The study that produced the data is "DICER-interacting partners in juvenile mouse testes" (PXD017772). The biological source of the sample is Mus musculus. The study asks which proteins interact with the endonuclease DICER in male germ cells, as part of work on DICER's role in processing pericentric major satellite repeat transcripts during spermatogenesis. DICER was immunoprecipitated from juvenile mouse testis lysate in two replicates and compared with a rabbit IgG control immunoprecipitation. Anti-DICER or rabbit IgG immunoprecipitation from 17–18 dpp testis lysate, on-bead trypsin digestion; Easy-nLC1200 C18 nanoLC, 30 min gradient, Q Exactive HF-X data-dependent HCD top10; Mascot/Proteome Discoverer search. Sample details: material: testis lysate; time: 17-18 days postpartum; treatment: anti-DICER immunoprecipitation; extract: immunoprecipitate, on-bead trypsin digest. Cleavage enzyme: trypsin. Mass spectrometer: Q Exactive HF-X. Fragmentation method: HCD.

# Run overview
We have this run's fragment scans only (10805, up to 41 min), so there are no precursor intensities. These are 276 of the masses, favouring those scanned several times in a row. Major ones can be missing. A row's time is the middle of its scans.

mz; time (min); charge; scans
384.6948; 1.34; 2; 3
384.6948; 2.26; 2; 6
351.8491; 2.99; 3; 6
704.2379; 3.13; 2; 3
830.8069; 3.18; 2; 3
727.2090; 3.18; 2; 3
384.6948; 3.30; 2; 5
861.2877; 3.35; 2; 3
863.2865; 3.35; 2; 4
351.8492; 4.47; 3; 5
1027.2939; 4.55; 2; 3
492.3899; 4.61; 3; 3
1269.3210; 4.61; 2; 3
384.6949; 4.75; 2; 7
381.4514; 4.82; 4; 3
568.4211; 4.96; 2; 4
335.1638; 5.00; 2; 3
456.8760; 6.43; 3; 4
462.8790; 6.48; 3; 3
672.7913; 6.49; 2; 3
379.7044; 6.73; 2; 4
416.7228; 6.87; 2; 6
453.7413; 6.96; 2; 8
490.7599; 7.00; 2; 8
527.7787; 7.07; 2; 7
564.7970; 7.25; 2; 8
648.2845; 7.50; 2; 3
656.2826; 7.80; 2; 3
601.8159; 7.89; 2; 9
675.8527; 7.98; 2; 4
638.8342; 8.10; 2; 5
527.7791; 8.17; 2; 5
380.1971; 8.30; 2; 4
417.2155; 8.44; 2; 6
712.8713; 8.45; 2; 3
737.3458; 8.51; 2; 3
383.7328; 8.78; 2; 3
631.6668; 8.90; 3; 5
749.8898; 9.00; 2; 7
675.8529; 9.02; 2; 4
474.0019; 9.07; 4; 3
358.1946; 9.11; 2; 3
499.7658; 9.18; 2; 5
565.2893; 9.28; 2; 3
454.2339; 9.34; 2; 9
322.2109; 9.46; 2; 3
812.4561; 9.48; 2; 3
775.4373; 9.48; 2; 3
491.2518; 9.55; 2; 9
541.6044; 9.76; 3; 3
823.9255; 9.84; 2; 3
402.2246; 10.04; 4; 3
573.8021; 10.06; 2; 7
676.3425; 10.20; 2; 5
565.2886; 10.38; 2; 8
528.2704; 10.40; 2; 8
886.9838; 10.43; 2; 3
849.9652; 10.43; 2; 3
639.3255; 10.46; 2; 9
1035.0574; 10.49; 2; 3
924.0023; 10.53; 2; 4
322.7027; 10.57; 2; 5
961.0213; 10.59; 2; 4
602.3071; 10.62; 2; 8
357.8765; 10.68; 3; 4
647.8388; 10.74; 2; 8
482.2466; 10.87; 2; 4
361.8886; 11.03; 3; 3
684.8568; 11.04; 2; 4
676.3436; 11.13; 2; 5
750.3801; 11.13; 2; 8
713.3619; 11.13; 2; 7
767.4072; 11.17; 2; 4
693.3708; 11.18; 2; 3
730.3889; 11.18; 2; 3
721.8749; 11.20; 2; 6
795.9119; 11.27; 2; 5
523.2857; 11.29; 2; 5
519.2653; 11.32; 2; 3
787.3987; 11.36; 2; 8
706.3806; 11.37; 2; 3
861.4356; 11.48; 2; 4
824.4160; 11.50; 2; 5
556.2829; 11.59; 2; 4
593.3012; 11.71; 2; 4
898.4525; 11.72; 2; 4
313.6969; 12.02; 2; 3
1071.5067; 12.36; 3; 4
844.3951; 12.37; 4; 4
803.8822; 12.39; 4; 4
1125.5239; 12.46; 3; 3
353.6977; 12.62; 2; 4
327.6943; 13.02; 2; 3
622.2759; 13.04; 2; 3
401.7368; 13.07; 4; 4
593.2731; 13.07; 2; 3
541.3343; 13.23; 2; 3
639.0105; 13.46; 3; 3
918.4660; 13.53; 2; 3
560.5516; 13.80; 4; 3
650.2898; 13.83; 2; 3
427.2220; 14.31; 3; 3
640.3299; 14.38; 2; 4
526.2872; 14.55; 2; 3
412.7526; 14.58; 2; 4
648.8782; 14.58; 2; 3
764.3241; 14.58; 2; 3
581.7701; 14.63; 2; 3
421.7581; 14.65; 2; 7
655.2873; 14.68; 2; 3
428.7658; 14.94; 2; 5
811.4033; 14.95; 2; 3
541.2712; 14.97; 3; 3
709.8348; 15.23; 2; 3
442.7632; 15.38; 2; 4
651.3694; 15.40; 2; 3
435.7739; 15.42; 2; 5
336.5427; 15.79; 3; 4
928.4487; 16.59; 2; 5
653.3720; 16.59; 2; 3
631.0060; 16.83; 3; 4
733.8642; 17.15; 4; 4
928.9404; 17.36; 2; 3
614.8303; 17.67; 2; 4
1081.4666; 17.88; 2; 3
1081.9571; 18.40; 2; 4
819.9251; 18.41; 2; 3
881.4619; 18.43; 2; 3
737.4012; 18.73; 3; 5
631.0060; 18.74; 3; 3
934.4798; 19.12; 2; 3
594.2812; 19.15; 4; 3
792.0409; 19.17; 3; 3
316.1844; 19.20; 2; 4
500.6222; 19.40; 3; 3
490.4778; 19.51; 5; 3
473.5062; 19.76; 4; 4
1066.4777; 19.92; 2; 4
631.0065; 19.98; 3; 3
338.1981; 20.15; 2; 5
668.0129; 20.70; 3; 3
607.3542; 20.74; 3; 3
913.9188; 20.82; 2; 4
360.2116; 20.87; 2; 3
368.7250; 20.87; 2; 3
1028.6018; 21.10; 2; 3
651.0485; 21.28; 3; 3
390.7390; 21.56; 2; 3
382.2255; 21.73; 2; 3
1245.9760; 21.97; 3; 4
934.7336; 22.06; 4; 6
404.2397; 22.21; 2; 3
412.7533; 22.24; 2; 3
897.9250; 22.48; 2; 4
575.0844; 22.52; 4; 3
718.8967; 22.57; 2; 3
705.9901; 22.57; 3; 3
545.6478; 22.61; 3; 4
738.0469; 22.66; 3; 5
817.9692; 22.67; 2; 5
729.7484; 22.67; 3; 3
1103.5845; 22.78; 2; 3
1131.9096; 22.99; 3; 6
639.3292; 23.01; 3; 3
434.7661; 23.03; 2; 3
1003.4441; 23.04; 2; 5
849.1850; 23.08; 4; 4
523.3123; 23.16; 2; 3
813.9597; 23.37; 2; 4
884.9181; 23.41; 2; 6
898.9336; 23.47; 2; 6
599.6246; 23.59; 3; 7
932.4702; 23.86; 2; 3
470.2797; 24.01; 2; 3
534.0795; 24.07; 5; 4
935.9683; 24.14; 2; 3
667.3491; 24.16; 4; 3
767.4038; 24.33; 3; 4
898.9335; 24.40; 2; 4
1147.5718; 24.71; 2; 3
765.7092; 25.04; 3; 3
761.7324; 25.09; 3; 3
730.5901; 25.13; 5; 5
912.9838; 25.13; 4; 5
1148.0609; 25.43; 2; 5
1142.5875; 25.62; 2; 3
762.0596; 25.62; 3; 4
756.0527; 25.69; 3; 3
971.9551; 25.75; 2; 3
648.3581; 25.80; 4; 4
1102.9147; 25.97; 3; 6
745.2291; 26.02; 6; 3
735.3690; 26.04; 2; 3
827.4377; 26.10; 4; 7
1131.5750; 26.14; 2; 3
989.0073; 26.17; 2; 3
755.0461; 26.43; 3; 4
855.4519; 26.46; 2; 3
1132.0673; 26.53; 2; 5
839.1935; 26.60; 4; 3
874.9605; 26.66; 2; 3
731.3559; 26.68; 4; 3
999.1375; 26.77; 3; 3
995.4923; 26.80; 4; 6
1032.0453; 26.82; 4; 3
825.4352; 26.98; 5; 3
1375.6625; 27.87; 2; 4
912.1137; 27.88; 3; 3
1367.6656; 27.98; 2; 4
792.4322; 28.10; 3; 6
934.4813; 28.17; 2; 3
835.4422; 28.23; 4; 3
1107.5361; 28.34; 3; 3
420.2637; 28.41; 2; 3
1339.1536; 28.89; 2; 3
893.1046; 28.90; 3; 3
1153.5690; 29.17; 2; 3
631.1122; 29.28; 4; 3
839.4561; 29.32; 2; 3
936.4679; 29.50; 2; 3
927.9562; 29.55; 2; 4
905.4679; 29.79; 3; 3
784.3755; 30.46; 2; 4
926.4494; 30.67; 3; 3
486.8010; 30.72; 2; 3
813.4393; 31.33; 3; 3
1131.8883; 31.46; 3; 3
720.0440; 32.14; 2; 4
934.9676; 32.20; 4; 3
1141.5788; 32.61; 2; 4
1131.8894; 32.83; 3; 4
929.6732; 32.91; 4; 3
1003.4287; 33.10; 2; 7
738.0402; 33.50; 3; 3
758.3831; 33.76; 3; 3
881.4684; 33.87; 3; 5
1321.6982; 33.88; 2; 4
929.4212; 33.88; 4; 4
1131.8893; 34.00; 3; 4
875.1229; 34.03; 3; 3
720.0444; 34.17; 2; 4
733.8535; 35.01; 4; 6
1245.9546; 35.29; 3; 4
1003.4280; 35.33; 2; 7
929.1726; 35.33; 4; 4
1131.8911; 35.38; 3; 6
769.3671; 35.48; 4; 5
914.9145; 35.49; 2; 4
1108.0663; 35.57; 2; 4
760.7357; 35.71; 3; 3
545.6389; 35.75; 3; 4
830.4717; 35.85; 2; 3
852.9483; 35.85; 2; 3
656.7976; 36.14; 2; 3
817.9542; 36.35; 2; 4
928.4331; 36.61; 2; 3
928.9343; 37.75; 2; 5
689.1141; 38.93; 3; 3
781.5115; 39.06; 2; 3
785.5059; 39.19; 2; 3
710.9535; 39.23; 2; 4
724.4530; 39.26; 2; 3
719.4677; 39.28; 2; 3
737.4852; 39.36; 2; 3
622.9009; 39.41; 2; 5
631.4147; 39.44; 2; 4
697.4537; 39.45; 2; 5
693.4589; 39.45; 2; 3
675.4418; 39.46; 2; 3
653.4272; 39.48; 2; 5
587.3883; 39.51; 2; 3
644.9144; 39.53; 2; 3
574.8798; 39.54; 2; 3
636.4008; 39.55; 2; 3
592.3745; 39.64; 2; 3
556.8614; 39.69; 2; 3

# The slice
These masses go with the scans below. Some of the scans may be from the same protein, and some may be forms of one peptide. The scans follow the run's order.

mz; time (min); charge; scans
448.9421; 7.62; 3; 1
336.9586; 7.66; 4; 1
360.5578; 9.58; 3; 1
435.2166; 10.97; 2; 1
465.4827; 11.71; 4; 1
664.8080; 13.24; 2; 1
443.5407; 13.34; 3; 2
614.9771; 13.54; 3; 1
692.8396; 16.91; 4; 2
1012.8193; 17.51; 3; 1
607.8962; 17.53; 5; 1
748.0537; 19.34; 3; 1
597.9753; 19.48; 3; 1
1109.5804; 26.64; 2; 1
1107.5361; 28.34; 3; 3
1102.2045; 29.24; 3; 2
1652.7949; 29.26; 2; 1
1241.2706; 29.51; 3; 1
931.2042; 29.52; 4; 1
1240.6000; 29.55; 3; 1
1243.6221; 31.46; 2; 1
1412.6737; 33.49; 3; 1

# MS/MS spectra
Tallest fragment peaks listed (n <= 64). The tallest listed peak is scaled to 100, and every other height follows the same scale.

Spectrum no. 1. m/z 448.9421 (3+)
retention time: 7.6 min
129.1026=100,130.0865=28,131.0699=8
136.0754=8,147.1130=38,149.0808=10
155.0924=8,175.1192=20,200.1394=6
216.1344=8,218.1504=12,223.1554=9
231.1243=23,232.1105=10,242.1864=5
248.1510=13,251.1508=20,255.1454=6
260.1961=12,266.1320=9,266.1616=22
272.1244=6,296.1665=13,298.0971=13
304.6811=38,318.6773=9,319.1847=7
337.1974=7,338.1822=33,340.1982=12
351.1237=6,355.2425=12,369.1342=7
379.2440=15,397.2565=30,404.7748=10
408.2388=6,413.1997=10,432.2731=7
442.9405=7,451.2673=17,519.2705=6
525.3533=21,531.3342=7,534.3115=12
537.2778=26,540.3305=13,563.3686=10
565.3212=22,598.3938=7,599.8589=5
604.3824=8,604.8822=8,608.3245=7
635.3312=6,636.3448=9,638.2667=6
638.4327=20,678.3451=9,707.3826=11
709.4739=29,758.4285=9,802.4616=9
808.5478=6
Candidate peptides:
1. HKAAEVALKHLK: 99%
From: RISC-loading complex subunit TARBP2 (Tarbp2, P97473)
Ion assignments:
mz,ion
129.1026,y1-H2O
130.0865,y1-NH3
147.1130,y1
200.1394,internal KA
223.1554,internal HL-CO
242.1864,y2-H2O
248.1510,b2-H2O
251.1508,internal HL
260.1961,y2
266.1616,b2
272.1244,internal AAE
318.6773,b6 2+
319.1847,b3-H2O
337.1974,b3
355.2425,y6 2+
379.2440,y3-H2O
397.2565,y3
404.7748,y7 2+
408.2388,b4
442.9405,precursor-H2O 3+
519.2705,b5-H2O
525.3533,y4
531.3342,y10-H2O 2+
534.3115,b10-H2O 2+
537.2778,b5
540.3305,y10 2+
599.8589,b11 2+
604.3824,y11 2+
604.8822,y11 2+ iso1
636.3448,b6
638.4327,y5
707.3826,b7
709.4739,y6
802.4616,b8-H2O
808.5478,y7

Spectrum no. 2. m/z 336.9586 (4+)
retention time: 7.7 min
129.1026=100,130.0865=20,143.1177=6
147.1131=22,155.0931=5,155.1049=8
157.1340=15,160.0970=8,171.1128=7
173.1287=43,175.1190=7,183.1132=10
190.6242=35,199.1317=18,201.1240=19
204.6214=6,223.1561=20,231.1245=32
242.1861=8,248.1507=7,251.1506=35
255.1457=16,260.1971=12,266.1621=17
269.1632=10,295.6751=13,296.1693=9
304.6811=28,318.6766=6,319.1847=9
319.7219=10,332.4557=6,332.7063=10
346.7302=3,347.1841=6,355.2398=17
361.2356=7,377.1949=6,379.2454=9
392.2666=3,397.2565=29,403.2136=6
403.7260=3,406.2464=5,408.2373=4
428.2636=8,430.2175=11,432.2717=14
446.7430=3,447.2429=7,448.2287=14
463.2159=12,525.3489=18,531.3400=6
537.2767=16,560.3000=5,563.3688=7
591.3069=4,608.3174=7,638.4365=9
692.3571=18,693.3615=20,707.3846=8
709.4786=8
The same neutral mass as scan 1, in a different charge state and at about the same time. The peaks in common include scan 1's b7, y1, y2, y3, y4, y5, y6 and y6 2+.
Candidate peptides:
1. HKAAEVALKHLK: 99%
From: RISC-loading complex subunit TARBP2 (Tarbp2, P97473)
Ion assignments:
mz,ion
129.1026,y1-H2O
130.0865,y1-NH3
147.1131,y1
160.0970,b3-H2O 2+
199.1317,y3 2+
204.6214,b4 2+
242.1861,y2-H2O
248.1507,b2-H2O
260.1971,y2
266.1621,b2
318.6766,b6 2+
319.1847,b3-H2O
319.7219,y5 2+
332.4557,precursor-H2O 4+
346.7302,y6-NH3 2+
355.2398,y6 2+
379.2454,y3-H2O
397.2565,y3
408.2373,b4
525.3489,y4
537.2767,b5
638.4365,y5
707.3846,b7
709.4786,y6

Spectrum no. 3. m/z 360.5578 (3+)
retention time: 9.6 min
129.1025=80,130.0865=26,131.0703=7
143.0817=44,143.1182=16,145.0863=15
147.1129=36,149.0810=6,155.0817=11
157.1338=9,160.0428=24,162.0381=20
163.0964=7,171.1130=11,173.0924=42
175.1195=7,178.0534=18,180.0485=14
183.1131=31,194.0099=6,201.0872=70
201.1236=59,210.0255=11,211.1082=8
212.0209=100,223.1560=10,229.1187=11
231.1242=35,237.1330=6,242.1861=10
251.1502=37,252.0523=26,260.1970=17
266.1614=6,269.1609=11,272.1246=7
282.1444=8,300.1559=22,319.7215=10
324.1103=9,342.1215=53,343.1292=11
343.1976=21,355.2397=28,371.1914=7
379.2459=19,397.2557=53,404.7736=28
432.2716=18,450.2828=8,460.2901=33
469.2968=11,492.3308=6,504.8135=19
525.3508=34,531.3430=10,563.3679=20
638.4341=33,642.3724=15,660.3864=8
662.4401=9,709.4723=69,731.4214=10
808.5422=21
Compared with scan 1, the neutral mass is about 265.15 Da lighter. Shared peaks include scan 1's y2, y3, y4, y5, y6, y6 2+, y7 and y7 2+. Moved by the same mass: that scan's b4 to 143.0817 (b2 here), b5 to 272.1246 (b3 here), b6 to 371.1914 (b4 here).
Candidate peptides:
1. AAEVALKHLK: 99%
From: RISC-loading complex subunit TARBP2 (Tarbp2, P97473)
Ion assignments:
mz,ion
129.1025,y1-H2O
130.0865,y1-NH3
143.0817,b2
147.1129,y1
242.1861,y2-H2O
260.1970,y2
272.1246,b3
282.1444,internal AEV-H2O
300.1559,internal AEV
319.7215,y5 2+
343.1976,a4
355.2397,y6 2+
371.1914,b4
379.2459,y3-H2O
397.2557,y3
404.7736,y7 2+
450.2828,internal ALKH
460.2901,y8-H2O 2+
469.2968,y8 2+
492.3308,internal LKHL
504.8135,y9 2+
525.3508,y4
638.4341,y5
709.4723,y6
808.5422,y7

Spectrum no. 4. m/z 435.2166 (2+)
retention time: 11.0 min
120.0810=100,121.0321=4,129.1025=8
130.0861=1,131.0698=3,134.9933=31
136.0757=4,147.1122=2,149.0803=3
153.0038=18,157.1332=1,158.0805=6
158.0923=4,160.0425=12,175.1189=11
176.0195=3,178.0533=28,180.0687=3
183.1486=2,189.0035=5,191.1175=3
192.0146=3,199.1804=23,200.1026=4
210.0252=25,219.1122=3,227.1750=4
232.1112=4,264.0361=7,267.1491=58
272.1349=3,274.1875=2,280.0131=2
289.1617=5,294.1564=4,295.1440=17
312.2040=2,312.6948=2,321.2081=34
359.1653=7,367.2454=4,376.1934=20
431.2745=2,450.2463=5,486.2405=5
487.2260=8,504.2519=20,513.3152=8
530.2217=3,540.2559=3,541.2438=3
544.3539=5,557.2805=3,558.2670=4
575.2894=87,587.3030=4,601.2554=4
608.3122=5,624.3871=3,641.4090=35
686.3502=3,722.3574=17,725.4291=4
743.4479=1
Candidate peptides:
1. FFAQSGGR: 99%
From: Piwi-like protein 1 (Piwil1, Q9JMB7)
Ion assignments:
mz,ion
120.0810,imm F
158.0923,y1-NH3
175.1189,y1
191.1175,internal FA-CO
200.1026,internal AQ
219.1122,internal FA
267.1491,a2
272.1349,y3-NH3
289.1617,y3
295.1440,b2
359.1653,y4-NH3
376.1934,y4
486.2405,y5-H2O
487.2260,y5-NH3
504.2519,y5
557.2805,y6-H2O
558.2670,y6-NH3
575.2894,y6
722.3574,y7

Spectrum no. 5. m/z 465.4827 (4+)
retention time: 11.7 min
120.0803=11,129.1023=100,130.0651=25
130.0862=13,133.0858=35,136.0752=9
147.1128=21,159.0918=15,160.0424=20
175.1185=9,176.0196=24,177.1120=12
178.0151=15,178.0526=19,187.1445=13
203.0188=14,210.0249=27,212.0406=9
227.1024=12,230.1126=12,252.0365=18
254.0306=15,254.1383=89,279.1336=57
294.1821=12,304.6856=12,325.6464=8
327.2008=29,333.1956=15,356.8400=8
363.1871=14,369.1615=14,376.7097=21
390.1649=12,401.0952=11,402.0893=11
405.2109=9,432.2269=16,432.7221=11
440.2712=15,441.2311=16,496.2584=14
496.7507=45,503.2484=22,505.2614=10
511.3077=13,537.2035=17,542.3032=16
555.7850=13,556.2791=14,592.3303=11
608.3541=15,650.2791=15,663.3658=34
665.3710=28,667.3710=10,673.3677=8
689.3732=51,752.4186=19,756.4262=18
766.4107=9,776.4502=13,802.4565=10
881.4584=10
Candidate peptides:
1. LPEYM(+15.99)VTQESGPAHRK: 99%
From: RISC-loading complex subunit TARBP2 (Tarbp2, P97473)
Ion assignments:
mz,ion
129.1023,y1-H2O
130.0862,y1-NH3
136.0752,imm Y
147.1128,y1
304.6856,y5 2+
333.1956,y6 2+
376.7097,y7 2+
390.1649,internal PEY
432.2269,y8-H2O 2+
432.7221,y8-NH3 2+
440.2712,y3
441.2311,y8 2+
496.2584,y9-H2O 2+
496.7507,y9-NH3 2+
503.2484,b4
505.2614,y9 2+
511.3077,y4
537.2035,internal PEYM(+15.99)
555.7850,y10 2+
608.3541,y5
650.2791,b5
665.3710,y6
752.4186,y7
881.4584,y8

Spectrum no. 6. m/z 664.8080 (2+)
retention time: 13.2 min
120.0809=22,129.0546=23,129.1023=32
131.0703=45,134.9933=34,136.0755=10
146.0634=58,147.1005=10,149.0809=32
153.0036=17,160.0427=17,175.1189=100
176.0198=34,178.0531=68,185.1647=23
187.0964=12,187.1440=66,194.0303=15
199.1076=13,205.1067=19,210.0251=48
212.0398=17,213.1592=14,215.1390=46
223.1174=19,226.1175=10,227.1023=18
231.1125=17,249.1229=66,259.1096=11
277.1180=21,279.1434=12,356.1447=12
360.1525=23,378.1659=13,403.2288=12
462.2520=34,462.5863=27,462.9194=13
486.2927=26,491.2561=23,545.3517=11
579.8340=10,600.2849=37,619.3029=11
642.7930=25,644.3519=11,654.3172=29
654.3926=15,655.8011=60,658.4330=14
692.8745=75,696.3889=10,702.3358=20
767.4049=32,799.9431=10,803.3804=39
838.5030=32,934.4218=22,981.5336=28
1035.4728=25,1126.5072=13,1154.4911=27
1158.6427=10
Candidate peptides:
1. EFTMTC(+57.02)RVER: 99%
From: RISC-loading complex subunit TARBP2 (Tarbp2, P97473)
Ion assignments:
mz,ion
120.0809,imm F
175.1189,y1
249.1229,a2
259.1096,b2-H2O
277.1180,b2
360.1525,b3-H2O
378.1659,b3
403.2288,y3
600.2849,y9 2+
655.8011,precursor-H2O 2+
702.3358,y5-NH3
803.3804,y6-NH3
934.4218,y7-NH3
1035.4728,y8-NH3
1126.5072,a9
1154.4911,b9

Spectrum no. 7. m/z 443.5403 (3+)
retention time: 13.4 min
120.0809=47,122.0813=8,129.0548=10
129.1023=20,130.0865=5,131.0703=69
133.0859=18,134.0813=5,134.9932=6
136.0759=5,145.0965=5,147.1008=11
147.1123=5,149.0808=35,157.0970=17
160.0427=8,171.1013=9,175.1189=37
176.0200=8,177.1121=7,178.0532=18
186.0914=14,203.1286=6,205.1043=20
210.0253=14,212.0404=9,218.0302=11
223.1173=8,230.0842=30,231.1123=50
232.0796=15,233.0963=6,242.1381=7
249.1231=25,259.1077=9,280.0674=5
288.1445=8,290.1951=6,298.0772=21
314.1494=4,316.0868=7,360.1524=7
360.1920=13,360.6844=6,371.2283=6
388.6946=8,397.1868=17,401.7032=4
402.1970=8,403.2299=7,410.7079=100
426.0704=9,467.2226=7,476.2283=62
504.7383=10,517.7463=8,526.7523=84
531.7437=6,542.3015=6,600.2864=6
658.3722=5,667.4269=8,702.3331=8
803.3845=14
Same neutral mass as scan 6, at another charge and at about the same time. Shared peaks include scan 6's y1, y3 and y9 2+.
Candidate peptides:
1. EFTMTC(+57.02)RVER: 99%
From: RISC-loading complex subunit TARBP2 (Tarbp2, P97473)
Ion assignments:
mz,ion
120.0809,imm F
175.1189,y1
233.0963,internal TM
249.1231,a2
259.1077,b2-H2O
360.1524,b3-H2O
401.7032,y6-H2O 2+
402.1970,y6-NH3 2+
403.2299,y3
410.7079,y6 2+
467.2226,y7-H2O 2+
476.2283,y7 2+
517.7463,y8-H2O 2+
526.7523,y8 2+
542.3015,y4-NH3
600.2864,y9 2+
702.3331,y5-NH3
803.3845,y6-NH3

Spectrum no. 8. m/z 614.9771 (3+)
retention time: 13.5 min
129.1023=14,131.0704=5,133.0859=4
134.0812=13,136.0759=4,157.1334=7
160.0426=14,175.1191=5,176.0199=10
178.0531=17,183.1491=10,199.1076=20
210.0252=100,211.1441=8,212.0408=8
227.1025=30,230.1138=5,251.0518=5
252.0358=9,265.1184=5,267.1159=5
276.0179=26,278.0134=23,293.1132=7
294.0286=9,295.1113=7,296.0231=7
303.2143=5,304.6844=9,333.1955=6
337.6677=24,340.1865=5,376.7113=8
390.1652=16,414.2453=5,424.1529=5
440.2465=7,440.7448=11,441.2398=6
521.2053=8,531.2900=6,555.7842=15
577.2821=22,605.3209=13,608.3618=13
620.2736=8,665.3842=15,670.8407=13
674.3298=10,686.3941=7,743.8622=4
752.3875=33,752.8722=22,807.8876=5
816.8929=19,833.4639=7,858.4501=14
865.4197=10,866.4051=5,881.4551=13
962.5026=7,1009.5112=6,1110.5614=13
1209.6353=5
Relative to scan 5, this peptide measures about 15.99 Da lighter. Recurring here: that scan's y5, y5 2+, y6, y6 2+, y7 2+, y8 and y10 2+.
Candidate peptides:
1. LPEYMVTQESGPAHRK: 99%
From: RISC-loading complex subunit TARBP2 (Tarbp2, P97473)
Ion assignments:
mz,ion
129.1023,y1-H2O
136.0759,imm Y
183.1491,a2
211.1441,b2
303.2143,y2
304.6844,y5 2+
333.1955,y6 2+
340.1865,b3
376.7113,y7 2+
390.1652,internal PEY
424.1529,internal EYM
521.2053,internal PEYM
555.7842,y10 2+
577.2821,y15 3+
605.3209,y11 2+
608.3618,y5
620.2736,internal PEYMV
665.3842,y6
670.8407,y12 2+
743.8622,y13-NH3 2+
807.8876,y14-H2O 2+
816.8929,y14 2+
865.4197,y15 2+
881.4551,y8
1009.5112,y9
1110.5614,y10
1209.6353,y11

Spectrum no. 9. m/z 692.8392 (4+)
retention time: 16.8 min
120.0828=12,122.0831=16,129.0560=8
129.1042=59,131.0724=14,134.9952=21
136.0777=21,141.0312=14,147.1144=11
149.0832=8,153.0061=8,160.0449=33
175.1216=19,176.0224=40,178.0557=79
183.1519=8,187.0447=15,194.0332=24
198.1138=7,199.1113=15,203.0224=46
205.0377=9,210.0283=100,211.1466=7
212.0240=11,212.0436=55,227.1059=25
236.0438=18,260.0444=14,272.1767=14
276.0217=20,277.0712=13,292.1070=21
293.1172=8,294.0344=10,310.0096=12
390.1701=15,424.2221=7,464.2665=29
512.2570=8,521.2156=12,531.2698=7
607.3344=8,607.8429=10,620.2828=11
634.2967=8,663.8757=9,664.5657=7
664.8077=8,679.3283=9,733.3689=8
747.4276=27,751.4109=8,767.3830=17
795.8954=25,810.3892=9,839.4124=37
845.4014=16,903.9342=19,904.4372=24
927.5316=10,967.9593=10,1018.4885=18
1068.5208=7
Against scan 8, the neutral mass is about 925.42 Da heavier. Shared peaks include scan 8's b2. Moved by the same mass, divided by the ion's charge: that scan's y5 2+ to 767.3830 (y12 2+ here), y6 2+ to 795.8954 (y13 2+ here), y7 2+ to 839.4124 (y14 2+ here), y10 2+ to 1018.4885 (y17 2+ here).
Candidate peptides:
1. LPEYMVTQESGPAHRKEFTMTC(+57.02)R: 90%
From: RISC-loading complex subunit TARBP2 (Tarbp2, P97473)
Ion assignments:
mz,ion
120.0828,imm F
136.0777,imm Y
175.1216,y1
183.1519,a2
211.1466,b2
390.1701,internal PEY
521.2156,internal PEYM
620.2828,internal PEYMV
634.2967,b5
664.5657,y22 4+
679.3283,y17 3+
733.3689,b6
767.3830,y12 2+
795.8954,y13 2+
810.3892,y20 3+
839.4124,y14 2+
903.9342,y15 2+
904.4372,y15 2+ iso1
967.9593,y16 2+
1018.4885,y17 2+

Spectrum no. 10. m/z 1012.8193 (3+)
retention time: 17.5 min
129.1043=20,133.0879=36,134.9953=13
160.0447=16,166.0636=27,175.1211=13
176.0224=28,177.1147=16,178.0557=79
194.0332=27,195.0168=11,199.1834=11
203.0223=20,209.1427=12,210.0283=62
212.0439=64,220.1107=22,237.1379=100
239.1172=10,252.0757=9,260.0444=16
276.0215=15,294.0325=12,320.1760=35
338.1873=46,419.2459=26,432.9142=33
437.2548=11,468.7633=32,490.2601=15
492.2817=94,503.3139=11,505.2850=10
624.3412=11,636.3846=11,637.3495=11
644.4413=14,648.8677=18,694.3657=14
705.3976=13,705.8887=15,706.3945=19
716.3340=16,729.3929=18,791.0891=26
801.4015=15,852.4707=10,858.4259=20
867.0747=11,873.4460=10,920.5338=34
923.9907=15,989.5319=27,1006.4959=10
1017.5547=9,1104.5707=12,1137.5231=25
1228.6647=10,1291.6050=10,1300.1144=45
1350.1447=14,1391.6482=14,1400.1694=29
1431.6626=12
Candidate peptides:
1. VHTVPLDARDGNEAEPDDDHFSIGVSSR with an M+1 precursor: 90%
From: RISC-loading complex subunit TARBP2 (Tarbp2, P97473)
Ion assignments:
mz,ion
175.1211,y1
209.1427,a2
237.1379,b2
320.1760,b3-H2O
338.1873,b3
419.2459,b4-H2O
437.2548,b4
505.2850,y5
705.3976,y7
706.3945,y7 iso1
716.3340,y13 2+
852.4707,y8
989.5319,y9
1006.4959,precursor-H2O 3+
1104.5707,y10
1137.5231,y21 2+
1291.6050,y24-NH3 2+
1300.1144,y24 2+
1391.6482,y26-NH3 2+
1400.1694,y26 2+
1431.6626,y13

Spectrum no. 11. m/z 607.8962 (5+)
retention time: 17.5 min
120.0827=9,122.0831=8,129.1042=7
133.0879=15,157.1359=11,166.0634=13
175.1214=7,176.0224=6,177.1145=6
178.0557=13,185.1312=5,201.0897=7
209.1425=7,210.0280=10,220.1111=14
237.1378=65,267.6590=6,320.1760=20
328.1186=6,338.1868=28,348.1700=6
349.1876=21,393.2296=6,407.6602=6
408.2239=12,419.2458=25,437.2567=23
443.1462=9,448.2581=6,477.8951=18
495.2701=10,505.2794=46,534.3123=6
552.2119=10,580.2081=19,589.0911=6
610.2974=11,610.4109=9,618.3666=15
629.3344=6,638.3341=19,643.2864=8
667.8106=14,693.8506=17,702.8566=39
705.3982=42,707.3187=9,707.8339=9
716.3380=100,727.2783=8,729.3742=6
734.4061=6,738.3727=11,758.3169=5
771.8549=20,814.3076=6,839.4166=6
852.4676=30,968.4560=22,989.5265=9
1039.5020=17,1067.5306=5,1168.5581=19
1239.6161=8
Candidate peptides:
1. VHTVPLDARDGNEAEPDDDHFSIGVSSR: 90%
From: RISC-loading complex subunit TARBP2 (Tarbp2, P97473)
Ion assignments:
mz,ion
120.0827,imm F
175.1214,y1
201.0897,internal EA
209.1425,a2
237.1378,b2
267.6590,b5 2+
320.1760,b3-H2O
328.1186,internal PDD
338.1868,b3
349.1876,y3
419.2458,b4-H2O
437.2567,b4
443.1462,internal PDDD
448.2581,y4
477.8951,y13 3+
495.2701,y9 2+
505.2794,y5
534.3123,b5
580.2081,internal PDDDH
610.2974,y11 2+
618.3666,y6
629.3344,b12-H2O 2+
638.3341,b12 2+
667.8106,y12 2+
693.8506,b13-H2O 2+
702.8566,b13 2+
705.3982,y7
716.3380,y13 2+
727.2783,internal PDDDHF
729.3742,b14-H2O 2+
738.3727,b14 2+
771.8549,y14-H2O 2+
852.4676,y8
989.5265,y9

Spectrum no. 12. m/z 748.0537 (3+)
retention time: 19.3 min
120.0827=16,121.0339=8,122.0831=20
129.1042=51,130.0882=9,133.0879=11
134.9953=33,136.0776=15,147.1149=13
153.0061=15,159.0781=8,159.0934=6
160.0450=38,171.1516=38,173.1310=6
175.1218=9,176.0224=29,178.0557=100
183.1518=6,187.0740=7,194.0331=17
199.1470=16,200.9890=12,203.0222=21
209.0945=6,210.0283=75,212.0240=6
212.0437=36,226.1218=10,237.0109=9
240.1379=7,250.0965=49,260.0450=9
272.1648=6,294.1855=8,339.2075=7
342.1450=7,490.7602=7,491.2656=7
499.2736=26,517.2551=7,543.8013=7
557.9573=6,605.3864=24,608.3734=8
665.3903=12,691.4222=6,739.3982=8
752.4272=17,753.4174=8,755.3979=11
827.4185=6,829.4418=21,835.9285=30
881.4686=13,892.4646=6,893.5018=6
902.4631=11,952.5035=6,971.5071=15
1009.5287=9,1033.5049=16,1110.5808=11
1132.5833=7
Against scan 8, this peptide measures about 399.23 Da heavier. Shared peaks include scan 8's y5, y6, y8, y9 and y10.
Candidate peptides:
1. GWRLPEYMVTQESGPAHRK: 90%
From: RISC-loading complex subunit TARBP2 (Tarbp2, P97473)
Ion assignments:
mz,ion
129.1042,y1-H2O
130.0882,y1-NH3
136.0776,imm Y
147.1149,y1
159.0934,imm W
517.2551,b8 2+
608.3734,y5
665.3903,y6
739.3982,b6
752.4272,y7
881.4686,y8
902.4631,b7
1009.5287,y9
1033.5049,b8
1110.5808,y10
1132.5833,b9

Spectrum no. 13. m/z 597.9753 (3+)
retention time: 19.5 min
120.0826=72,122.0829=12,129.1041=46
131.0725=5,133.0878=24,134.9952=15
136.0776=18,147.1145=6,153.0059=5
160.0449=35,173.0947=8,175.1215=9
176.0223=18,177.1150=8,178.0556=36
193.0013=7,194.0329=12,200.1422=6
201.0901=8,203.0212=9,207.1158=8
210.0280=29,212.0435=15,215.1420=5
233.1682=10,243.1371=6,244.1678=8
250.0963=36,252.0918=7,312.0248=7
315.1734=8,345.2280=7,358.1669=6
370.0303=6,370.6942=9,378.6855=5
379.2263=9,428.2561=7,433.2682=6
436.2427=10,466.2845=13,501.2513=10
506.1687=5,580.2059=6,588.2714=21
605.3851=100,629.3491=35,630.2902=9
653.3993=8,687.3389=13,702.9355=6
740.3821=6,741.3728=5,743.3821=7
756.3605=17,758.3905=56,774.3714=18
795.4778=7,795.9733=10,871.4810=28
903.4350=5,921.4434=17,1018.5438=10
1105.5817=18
Candidate peptides:
1. KADGSEVSFLEYYRK: 90%
From: Piwi-like protein 1 (Piwil1, Q9JMB7)
Ion assignments:
mz,ion
120.0826,imm F
129.1041,y1-H2O
136.0776,imm Y
147.1145,y1
200.1422,b2
215.1420,internal LE-CO
243.1371,internal LE
315.1734,y4 2+
370.6942,y5-H2O 2+
378.6855,b8-H2O 2+
436.2427,y6 2+
466.2845,y3
588.2714,b6
629.3491,y4
687.3389,b7
740.3821,y5-H2O
741.3728,y5-NH3
756.3605,b8-H2O
758.3905,y5
774.3714,b8
871.4810,y6
903.4350,b9-H2O
921.4434,b9
1018.5438,y7
1105.5817,y8

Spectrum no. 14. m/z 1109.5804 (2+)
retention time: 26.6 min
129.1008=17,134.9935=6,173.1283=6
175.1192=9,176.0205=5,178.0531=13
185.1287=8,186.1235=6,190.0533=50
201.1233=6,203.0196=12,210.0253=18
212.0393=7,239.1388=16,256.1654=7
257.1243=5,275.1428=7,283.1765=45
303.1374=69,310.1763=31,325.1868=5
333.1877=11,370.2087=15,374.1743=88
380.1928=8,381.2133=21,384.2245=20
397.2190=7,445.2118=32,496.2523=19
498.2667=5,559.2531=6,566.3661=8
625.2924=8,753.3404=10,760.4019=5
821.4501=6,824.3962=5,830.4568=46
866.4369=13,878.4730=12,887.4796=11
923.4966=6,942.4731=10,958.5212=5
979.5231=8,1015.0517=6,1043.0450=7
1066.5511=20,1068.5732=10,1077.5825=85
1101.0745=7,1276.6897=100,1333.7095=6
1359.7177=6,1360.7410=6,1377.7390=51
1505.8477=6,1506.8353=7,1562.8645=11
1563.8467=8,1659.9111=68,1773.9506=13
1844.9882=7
Candidate peptides:
1. (+42.01)-M(+15.99)LAANPGKTPISLLQEYGTR: 99%
From: RISC-loading complex subunit TARBP2 (Tarbp2, P97473)
Ion assignments:
mz,ion
173.1283,internal IS-CO
175.1192,y1
185.1287,internal LA
186.1235,internal GK
190.0533,b1
201.1233,internal IS
239.1388,b2-CH4SO
256.1654,internal LAA
257.1243,internal AAN
275.1428,a2
283.1765,internal PGK
303.1374,b2
310.1763,b3-CH4SO
333.1877,y3
370.2087,internal LAAN
374.1743,b3
381.2133,b4-CH4SO
384.2245,internal PGKT
397.2190,internal NPGK
445.2118,b4
496.2523,y4
559.2531,b5
625.2924,y5
821.4501,y15-H2O 2+
824.3962,b8-NH3
830.4568,y15 2+
866.4369,y7
878.4730,y16-H2O 2+
887.4796,y16 2+
942.4731,b9
958.5212,y18 2+
979.5231,y8
1015.0517,y19 2+
1066.5511,y9
1077.5825,precursor-CH4SO 2+
1101.0745,precursor-NH3 2+
1276.6897,y11
1359.7177,y12-H2O
1377.7390,y12
1562.8645,y14
1659.9111,y15
1773.9506,y16
1844.9882,y17

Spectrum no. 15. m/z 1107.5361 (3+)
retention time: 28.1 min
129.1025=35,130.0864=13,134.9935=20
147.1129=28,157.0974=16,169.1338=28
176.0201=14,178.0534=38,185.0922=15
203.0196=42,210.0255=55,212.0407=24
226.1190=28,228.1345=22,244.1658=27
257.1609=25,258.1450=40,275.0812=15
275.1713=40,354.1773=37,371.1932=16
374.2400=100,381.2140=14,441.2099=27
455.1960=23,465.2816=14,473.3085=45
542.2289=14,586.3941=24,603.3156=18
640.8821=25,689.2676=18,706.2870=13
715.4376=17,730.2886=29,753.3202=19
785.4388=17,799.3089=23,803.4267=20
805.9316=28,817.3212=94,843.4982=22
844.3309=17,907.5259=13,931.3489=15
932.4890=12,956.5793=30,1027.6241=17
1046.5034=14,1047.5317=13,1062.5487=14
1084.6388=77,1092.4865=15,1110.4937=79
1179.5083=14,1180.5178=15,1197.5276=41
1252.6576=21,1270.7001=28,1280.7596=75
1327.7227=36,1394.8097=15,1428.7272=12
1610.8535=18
Candidate peptides:
1. SPPMEM(+15.99)QPPVSPQQSEC(+57.02)NPVGALQELVVQK: 95%
From: RISC-loading complex subunit TARBP2 (Tarbp2, P97473)
Ion assignments:
mz,ion
129.1025,y1-H2O
130.0864,y1-NH3
147.1129,y1
157.0974,a2
185.0922,b2
226.1190,internal QP
228.1345,internal VQ
257.1609,y2-H2O
258.1450,y2-NH3
275.0812,internal C(+57.02)N
275.1713,y2
354.1773,internal PQQ
371.1932,internal LQE
374.2400,y3
381.2140,internal PPVS
441.2099,internal SPQQ
455.1960,internal PPME
473.3085,y4
542.2289,b5
586.3941,y5
640.8821,y12 2+
689.2676,b6
715.4376,y6
730.2886,internal PPMEM(+15.99)Q
753.3202,b7-CH4SO
799.3089,b7-H2O
817.3212,b7
843.4982,y7
956.5793,y8
1027.6241,y9
1046.5034,b10-CH4SO
1062.5487,y19 2+
1084.6388,y10
1092.4865,b10-H2O
1110.4937,b10
1179.5083,b11-H2O
1180.5178,b11-NH3
1197.5276,b11
1252.6576,y23 2+
1280.7596,y12
1394.8097,y13

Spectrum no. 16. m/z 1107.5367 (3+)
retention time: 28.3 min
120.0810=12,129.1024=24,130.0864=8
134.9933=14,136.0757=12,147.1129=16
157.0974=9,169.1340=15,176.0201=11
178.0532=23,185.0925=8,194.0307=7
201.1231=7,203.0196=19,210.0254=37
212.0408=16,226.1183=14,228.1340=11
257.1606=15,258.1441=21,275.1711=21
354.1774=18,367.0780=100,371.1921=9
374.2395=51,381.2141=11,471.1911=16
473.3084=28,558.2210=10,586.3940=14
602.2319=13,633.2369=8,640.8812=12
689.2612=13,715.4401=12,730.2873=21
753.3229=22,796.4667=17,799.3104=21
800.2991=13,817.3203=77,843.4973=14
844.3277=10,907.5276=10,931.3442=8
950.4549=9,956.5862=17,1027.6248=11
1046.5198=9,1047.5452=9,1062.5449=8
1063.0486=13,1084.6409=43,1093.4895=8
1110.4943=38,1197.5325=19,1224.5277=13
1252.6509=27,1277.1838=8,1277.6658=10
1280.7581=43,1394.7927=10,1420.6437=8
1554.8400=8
Same precursor as scan 15 and at about the same time. A modification may sit on another residue here, which would move the fragments between the two sites. Shared peaks include scan 15's y8, y9, y10, y12, y12 2+, y13, y19 2+ and y23 2+.
Candidate peptides:
1. SPPM(+15.99)EMQPPVSPQQSEC(+57.02)NPVGALQELVVQK: 90%
2. SPPMEM(+15.99)QPPVSPQQSEC(+57.02)NPVGALQELVVQK: 10%
Positional isomers that this scan does not fully resolve.
From: RISC-loading complex subunit TARBP2 (Tarbp2, P97473)
Ion assignments, assuming the first:
mz,ion
129.1024,y1-H2O
130.0864,y1-NH3
147.1129,y1
157.0974,a2
185.0925,b2
226.1183,internal QP
228.1340,internal VQ
257.1606,y2-H2O
258.1441,y2-NH3
275.1711,y2
354.1774,internal PQQ
371.1921,internal LQE
374.2395,y3
381.2141,internal PPVS
471.1911,internal PPM(+15.99)E
473.3084,y4
558.2210,b5
586.3940,y5
602.2319,internal PPM(+15.99)EM
633.2369,internal PM(+15.99)EMQ
640.8812,y12 2+
689.2612,b6
715.4401,y6
730.2873,internal PPM(+15.99)EMQ
753.3229,b7-CH4SO
799.3104,b7-H2O
800.2991,b7-NH3
817.3203,b7
843.4973,y7
956.5862,y8
1027.6248,y9
1062.5449,y19 2+
1063.0486,y19 2+ iso1
1084.6409,y10
1093.4895,b10-NH3
1110.4943,b10
1197.5325,b11
1252.6509,y23 2+
1280.7581,y12
1394.7927,y13
1554.8400,y14

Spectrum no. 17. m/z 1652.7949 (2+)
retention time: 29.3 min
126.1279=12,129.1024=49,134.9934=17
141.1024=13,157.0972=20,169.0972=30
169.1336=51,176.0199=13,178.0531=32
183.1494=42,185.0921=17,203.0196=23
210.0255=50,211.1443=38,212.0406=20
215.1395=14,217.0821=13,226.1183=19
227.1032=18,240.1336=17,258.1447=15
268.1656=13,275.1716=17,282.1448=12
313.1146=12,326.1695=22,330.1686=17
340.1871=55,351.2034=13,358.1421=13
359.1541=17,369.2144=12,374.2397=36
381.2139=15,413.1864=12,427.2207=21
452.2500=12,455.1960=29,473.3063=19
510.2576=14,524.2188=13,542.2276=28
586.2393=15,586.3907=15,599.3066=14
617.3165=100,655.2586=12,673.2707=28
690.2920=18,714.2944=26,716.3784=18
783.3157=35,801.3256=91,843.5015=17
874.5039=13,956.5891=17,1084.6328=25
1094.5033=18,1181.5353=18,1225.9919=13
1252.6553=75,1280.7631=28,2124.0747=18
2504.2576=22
Relative to scan 15, this peptide measures about 16.01 Da lighter. The peaks in common include scan 15's y3, y4, y5, y7, y8, y10, y12 and y23 2+. Moved by the same mass: that scan's b6 to 673.2707, b7 to 801.3256, b10 to 1094.5033, b11 to 1181.5353.
Candidate peptides:
1. SPPMEMQPPVSPQQSEC(+57.02)NPVGALQELVVQK: 90%
From: RISC-loading complex subunit TARBP2 (Tarbp2, P97473)
Ion assignments:
mz,ion
129.1024,y1-H2O
157.0972,a2
185.0921,b2
258.1447,y2-NH3
275.1716,y2
282.1448,b3
358.1421,internal PME
374.2397,y3
381.2139,internal PPVS
413.1864,b4
455.1960,internal PPME
473.3063,y4
524.2188,b5-H2O
542.2276,b5
586.2393,internal PPMEM
586.3907,y5
655.2586,b6-H2O
673.2707,b6
714.2944,internal PPMEMQ
783.3157,b7-H2O
801.3256,b7
843.5015,y7
956.5891,y8
1084.6328,y10
1094.5033,b10
1181.5353,b11
1252.6553,y23 2+
1280.7631,y12
2124.0747,y19
2504.2576,y23

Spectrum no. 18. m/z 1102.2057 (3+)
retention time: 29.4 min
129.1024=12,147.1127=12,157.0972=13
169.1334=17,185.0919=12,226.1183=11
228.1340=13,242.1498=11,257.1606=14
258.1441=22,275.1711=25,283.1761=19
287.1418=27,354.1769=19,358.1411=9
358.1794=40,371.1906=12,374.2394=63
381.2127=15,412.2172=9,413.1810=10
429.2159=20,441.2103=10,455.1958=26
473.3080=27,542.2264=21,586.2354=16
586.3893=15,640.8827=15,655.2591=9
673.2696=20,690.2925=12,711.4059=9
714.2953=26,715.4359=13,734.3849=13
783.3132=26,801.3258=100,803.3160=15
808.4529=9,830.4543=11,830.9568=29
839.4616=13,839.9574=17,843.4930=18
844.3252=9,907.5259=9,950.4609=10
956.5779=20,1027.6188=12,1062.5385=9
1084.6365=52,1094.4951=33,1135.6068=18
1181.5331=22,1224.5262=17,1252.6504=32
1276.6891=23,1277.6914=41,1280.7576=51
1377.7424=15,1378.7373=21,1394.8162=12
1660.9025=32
The same neutral mass as scan 17, at another charge and at about the same time. Shared peaks include that scan's y3, y4, y5, y7, y8, y10, y12 and y23 2+.
Candidate peptides:
1. SPPMEMQPPVSPQQSEC(+57.02)NPVGALQELVVQK: 99%
From: RISC-loading complex subunit TARBP2 (Tarbp2, P97473)
Ion assignments:
mz,ion
129.1024,y1-H2O
147.1127,y1
157.0972,a2
185.0919,b2
226.1183,internal QP
228.1340,internal VQ
242.1498,internal LQ
257.1606,y2-H2O
258.1441,y2-NH3
275.1711,y2
354.1769,internal PQQ
358.1411,internal PME
371.1906,internal LQE
374.2394,y3
381.2127,internal PPVS
412.2172,internal VSPQ
413.1810,b4
441.2103,internal SPQQ
455.1958,internal PPME
473.3080,y4
542.2264,b5
586.2354,internal PPMEM
586.3893,y5
640.8827,y12 2+
655.2591,b6-H2O
673.2696,b6
714.2953,internal PPMEMQ
715.4359,y6
783.3132,b7-H2O
801.3258,b7
843.4930,y7
956.5779,y8
1027.6188,y9
1062.5385,y19 2+
1084.6365,y10
1094.4951,b10
1181.5331,b11
1252.6504,y23 2+
1280.7576,y12

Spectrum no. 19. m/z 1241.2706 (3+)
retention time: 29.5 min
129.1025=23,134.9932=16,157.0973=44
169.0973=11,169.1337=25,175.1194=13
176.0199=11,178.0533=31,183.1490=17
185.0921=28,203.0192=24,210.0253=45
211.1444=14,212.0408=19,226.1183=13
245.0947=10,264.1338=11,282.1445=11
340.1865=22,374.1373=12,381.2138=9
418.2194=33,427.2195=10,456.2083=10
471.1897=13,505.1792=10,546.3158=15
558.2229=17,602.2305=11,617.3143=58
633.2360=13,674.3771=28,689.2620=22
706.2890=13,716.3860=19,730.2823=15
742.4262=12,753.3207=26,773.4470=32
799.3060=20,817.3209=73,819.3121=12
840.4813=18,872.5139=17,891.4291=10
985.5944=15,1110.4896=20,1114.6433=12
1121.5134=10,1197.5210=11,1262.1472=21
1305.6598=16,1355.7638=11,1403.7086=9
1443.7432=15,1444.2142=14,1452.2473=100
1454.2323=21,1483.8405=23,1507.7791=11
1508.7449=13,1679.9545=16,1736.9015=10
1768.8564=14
Candidate peptides:
1. SPPM(+15.99)EMQPPVSPQQSEC(+57.02)NPVGALQELVVQKGWR with an M+2 precursor: 85%
2. SPPMEM(+15.99)QPPVSPQQSEC(+57.02)NPVGALQELVVQKGWR with an M+2 precursor: 10%
Positional isomers that this scan does not fully resolve.
From: RISC-loading complex subunit TARBP2 (Tarbp2, P97473)
Ion assignments, assuming the first:
mz,ion
157.0973,a2
175.1194,y1
185.0921,b2
226.1183,internal QP
245.0947,internal PM(+15.99)
264.1338,b3-H2O
282.1445,b3
374.1373,internal PM(+15.99)E
381.2138,internal PPVS
418.2194,y3
471.1897,internal PPM(+15.99)E
505.1792,internal PM(+15.99)EM
546.3158,y4
558.2229,b5
602.2305,internal PPM(+15.99)EM
633.2360,internal PM(+15.99)EMQ
674.3771,y5
689.2620,b6
730.2823,internal PQQSEC(+57.02)
742.4262,y13 2+
753.3207,b7-CH4SO
773.4470,y6
799.3060,b7-H2O
817.3209,b7
840.4813,y15 2+
872.5139,y7
985.5944,y8
1110.4896,b10
1114.6433,y9
1197.5210,b11
1262.1472,y22 2+
1305.6598,y23 2+
1355.7638,y11
1403.7086,y25 2+
1443.7432,y26-NH3 2+
1452.2473,y26 2+
1483.8405,y13
1507.7791,y27-NH3 2+
1679.9545,y15

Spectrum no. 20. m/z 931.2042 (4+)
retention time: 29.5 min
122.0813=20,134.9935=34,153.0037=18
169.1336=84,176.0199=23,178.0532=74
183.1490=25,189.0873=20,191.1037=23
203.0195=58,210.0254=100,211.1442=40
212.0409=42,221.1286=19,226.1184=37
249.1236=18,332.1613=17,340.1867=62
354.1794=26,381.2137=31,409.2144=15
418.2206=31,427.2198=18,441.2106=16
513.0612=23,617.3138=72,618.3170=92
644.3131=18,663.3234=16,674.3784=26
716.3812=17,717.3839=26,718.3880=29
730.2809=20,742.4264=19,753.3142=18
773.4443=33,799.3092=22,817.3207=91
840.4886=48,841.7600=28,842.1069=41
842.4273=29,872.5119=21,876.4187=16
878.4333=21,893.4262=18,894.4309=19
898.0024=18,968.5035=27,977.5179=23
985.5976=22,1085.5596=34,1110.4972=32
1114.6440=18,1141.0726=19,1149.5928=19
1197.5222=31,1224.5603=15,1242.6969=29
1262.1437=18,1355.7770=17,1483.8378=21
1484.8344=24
Candidate peptides:
1. SPPMEM(+15.99)QPPVSPQQSEC(+57.02)NPVGALQELVVQKGWR with an M+2 precursor: 50%
2. SPPM(+15.99)EMQPPVSPQQSEC(+57.02)NPVGALQELVVQKGWR with an M+2 precursor: 45%
Positional isomers that this scan does not fully resolve.
From: RISC-loading complex subunit TARBP2 (Tarbp2, P97473)
Ion assignments, assuming the first:
mz,ion
354.1794,internal PQQ
381.2137,internal PPVS
418.2206,y3
441.2106,internal SPQQ
674.3784,y5
730.2809,internal PQQSEC(+57.02)
742.4264,y13 2+
773.4443,y6
799.3092,b7-H2O
817.3207,b7
840.4886,y15 2+
841.7600,y22 3+
872.5119,y7
968.5035,y26 3+
977.5179,y17 2+
985.5976,y8
1085.5596,y19 2+
1110.4972,b10
1114.6440,y9
1141.0726,y20-NH3 2+
1149.5928,y20 2+
1197.5222,b11
1242.6969,y10
1262.1437,y22 2+
1355.7770,y11
1483.8378,y13
1484.8344,y13 iso1

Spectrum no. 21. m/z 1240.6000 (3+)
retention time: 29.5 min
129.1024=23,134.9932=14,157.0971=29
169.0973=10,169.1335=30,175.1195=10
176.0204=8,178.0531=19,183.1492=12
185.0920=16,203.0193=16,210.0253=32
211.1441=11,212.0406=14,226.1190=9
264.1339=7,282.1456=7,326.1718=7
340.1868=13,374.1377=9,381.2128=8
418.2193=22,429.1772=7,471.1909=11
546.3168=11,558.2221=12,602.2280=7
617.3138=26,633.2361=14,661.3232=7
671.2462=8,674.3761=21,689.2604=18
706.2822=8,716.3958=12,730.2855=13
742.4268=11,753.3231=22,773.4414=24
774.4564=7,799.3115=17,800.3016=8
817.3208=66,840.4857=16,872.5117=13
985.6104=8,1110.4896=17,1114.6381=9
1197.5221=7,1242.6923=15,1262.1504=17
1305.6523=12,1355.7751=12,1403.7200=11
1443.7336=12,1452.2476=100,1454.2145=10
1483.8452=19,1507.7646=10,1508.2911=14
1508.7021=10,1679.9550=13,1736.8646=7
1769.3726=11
Against scan 16, this peptide measures about 399.19 Da heavier. Shared peaks include that scan's b2, b5, b6, b7, b10 and b11. Shifted by that mass: that scan's y2 to 674.3761 (y5 here), y3 to 773.4414 (y6 here), y4 to 872.5117 (y7 here), y6 to 1114.6381 (y9 here), y7 to 1242.6923 (y10 here).
Candidate peptides:
1. SPPM(+15.99)EMQPPVSPQQSEC(+57.02)NPVGALQELVVQKGWR: 95%
From: RISC-loading complex subunit TARBP2 (Tarbp2, P97473)
Ion assignments:
mz,ion
157.0971,a2
175.1195,y1
185.0920,b2
226.1190,internal QP
264.1339,b3-H2O
282.1456,b3
374.1377,internal PM(+15.99)E
381.2128,internal PPVS
418.2193,y3
429.1772,b4
471.1909,internal PPM(+15.99)E
546.3168,y4
558.2221,b5
602.2280,internal PPM(+15.99)EM
633.2361,internal PM(+15.99)EMQ
671.2462,b6-H2O
674.3761,y5
689.2604,b6
730.2855,internal PPM(+15.99)EMQ
742.4268,y13 2+
753.3231,b7-CH4SO
773.4414,y6
799.3115,b7-H2O
800.3016,b7-NH3
817.3208,b7
840.4857,y15 2+
872.5117,y7
985.6104,y8
1110.4896,b10
1114.6381,y9
1197.5221,b11
1242.6923,y10
1262.1504,y22 2+
1305.6523,y23 2+
1355.7751,y11
1403.7200,y25 2+
1443.7336,y26-NH3 2+
1452.2476,y26 2+
1483.8452,y13
1507.7646,y27-NH3 2+
1679.9550,y15

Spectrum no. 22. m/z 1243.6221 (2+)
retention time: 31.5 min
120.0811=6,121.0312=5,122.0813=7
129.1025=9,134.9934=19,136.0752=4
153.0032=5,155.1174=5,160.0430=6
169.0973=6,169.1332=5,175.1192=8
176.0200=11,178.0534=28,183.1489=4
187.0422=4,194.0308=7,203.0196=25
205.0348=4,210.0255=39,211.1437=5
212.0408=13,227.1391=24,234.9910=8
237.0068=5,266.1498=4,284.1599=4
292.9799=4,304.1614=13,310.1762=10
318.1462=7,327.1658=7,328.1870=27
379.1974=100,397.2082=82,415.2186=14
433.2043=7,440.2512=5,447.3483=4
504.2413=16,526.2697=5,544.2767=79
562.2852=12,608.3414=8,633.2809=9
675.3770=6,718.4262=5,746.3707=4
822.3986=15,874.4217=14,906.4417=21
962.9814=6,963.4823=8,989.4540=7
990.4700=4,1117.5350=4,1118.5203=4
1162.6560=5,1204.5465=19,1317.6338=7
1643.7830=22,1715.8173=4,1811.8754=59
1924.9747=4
Candidate peptides:
1. (+42.01)-ALTSFLPAPTQLSQDQLEAEER: 99%
From: SNW domain-containing protein 1 (Snw1, Q9CSN1)
Ion assignments:
mz,ion
120.0811,imm F
169.0973,internal PA
175.1192,y1
183.1489,internal LP-CO
211.1437,internal LP
227.1391,b2
266.1498,internal PAP
304.1614,y2
310.1762,b3-H2O
327.1658,internal PTQ
328.1870,b3
397.2082,b4-H2O
415.2186,b4
433.2043,y3
440.2512,internal PTQL
504.2413,y4
544.2767,b5-H2O
562.2852,b5
608.3414,internal PAPTQL
633.2809,y5
675.3770,b6
746.3707,y6
822.3986,y14 2+
874.4217,y7
906.4417,y16 2+
962.9814,y17 2+
963.4823,y17 2+ iso1
989.4540,y8
1204.5465,y10
1317.6338,y11
1643.7830,y14
1811.8754,y16
1924.9747,y17

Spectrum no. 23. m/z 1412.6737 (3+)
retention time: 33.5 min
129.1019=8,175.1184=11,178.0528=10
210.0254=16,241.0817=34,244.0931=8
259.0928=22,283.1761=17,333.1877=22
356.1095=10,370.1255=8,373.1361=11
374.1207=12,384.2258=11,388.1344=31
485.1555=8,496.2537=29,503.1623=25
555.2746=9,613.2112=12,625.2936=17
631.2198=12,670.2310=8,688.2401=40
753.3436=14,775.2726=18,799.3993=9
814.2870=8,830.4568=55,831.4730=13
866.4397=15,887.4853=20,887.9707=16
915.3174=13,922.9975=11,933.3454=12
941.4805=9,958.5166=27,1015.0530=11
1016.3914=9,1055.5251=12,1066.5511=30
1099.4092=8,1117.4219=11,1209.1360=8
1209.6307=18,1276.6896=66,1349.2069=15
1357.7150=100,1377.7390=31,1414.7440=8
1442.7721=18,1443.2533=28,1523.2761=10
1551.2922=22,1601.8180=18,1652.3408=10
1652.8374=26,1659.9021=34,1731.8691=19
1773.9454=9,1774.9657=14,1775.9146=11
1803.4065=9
Relative to scan 14, this peptide measures about 2017.85 Da heavier. Recurring here: scan 14's y11, y12, y15, y15 2+, y16, y16 2+, y18 2+ and y19 2+.
Candidate peptides:
1. (+42.01)-SEEDQGSGTTTGC(+57.02)GLPSIEQMLAANPGKTPISLLQEYGTR: 99%
From: RISC-loading complex subunit TARBP2 (Tarbp2, P97473)
Ion assignments:
mz,ion
175.1184,y1
241.0817,b2-H2O
244.0931,internal DQ
259.0928,b2
283.1761,internal PGK
333.1877,y3
356.1095,internal EED-H2O
370.1255,b3-H2O
373.1361,internal EDQ
374.1207,internal EED
384.2258,internal PGKT
388.1344,b3
485.1555,b4-H2O
496.2537,y4
503.1623,b4
555.2746,internal PSIEQ
613.2112,b5-H2O
625.2936,y5
631.2198,b5
670.2310,b6-H2O
688.2401,b6
753.3436,y6
775.2726,b7
814.2870,b8-H2O
830.4568,y15 2+
866.4397,y7
887.4853,y16 2+
922.9975,y17 2+
933.3454,b9
958.5166,y18 2+
1015.0530,y19 2+
1016.3914,b10-H2O
1066.5511,y9
1117.4219,b11-H2O
1209.1360,y22 2+
1209.6307,y22 2+ iso1
1276.6896,y11
1349.2069,y25-NH3 2+
1357.7150,y25 2+
1377.7390,y12
1442.7721,y27 2+
1551.2922,y29 2+
1601.8180,y30 2+
1652.3408,y31 2+
1652.8374,y31 2+ iso1
1659.9021,y15
1773.9454,y16
1803.4065,y35 2+

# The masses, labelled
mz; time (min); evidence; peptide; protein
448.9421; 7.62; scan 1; HKAAEVALKHLK; Tarbp2
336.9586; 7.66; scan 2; HKAAEVALKHLK; Tarbp2
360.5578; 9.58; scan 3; AAEVALKHLK; Tarbp2
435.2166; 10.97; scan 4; FFAQSGGR; Piwil1
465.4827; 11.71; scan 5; LPEYM(+15.99)VTQESGPAHRK; Tarbp2
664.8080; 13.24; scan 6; EFTMTC(+57.02)RVER; Tarbp2
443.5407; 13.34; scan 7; EFTMTC(+57.02)RVER; Tarbp2
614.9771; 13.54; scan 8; LPEYMVTQESGPAHRK; Tarbp2
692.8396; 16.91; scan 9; LPEYMVTQESGPAHRKEFTMTC(+57.02)R; Tarbp2
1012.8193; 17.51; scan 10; VHTVPLDARDGNEAEPDDDHFSIGVSSR with an M+1 precursor; Tarbp2
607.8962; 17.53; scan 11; VHTVPLDARDGNEAEPDDDHFSIGVSSR; Tarbp2
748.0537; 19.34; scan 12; GWRLPEYMVTQESGPAHRK; Tarbp2
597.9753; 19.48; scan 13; KADGSEVSFLEYYRK; Piwil1
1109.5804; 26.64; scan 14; (+42.01)-M(+15.99)LAANPGKTPISLLQEYGTR; Tarbp2
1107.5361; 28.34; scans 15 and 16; SPPMEM(+15.99)QPPVSPQQSEC(+57.02)NPVGALQELVVQK; Tarbp2
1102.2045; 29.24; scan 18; SPPMEMQPPVSPQQSEC(+57.02)NPVGALQELVVQK; Tarbp2
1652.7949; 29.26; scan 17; SPPMEMQPPVSPQQSEC(+57.02)NPVGALQELVVQK; Tarbp2
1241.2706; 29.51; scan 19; SPPM(+15.99)EMQPPVSPQQSEC(+57.02)NPVGALQELVVQKGWR with an M+2 precursor (site uncertain); Tarbp2
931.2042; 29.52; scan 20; SPPMEM(+15.99)QPPVSPQQSEC(+57.02)NPVGALQELVVQKGWR with an M+2 precursor (site uncertain); Tarbp2
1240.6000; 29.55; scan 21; SPPM(+15.99)EMQPPVSPQQSEC(+57.02)NPVGALQELVVQKGWR; Tarbp2
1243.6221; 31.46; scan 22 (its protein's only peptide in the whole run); (+42.01)-ALTSFLPAPTQLSQDQLEAEER; Snw1 (rests on one peptide)
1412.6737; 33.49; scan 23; (+42.01)-SEEDQGSGTTTGC(+57.02)GLPSIEQMLAANPGKTPISLLQEYGTR; Tarbp2

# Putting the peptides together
- Scans 1, 2, 3, 5, 6, 7, 8, 9, 10, 11, 12, 14, 15, 16, 17, 18, 19, 20, 21 and 23: 11 peptides of RISC-loading complex subunit TARBP2 (Tarbp2, P97473). These scans cover residues 2-41, 85-96, 141-199 and 224-251 of its 365 residues.
- Scans 4 and 13: 2 peptides of Piwi-like protein 1 (Piwil1, Q9JMB7). These scans cover residues 335-349 and 749-756 of its 862 residues.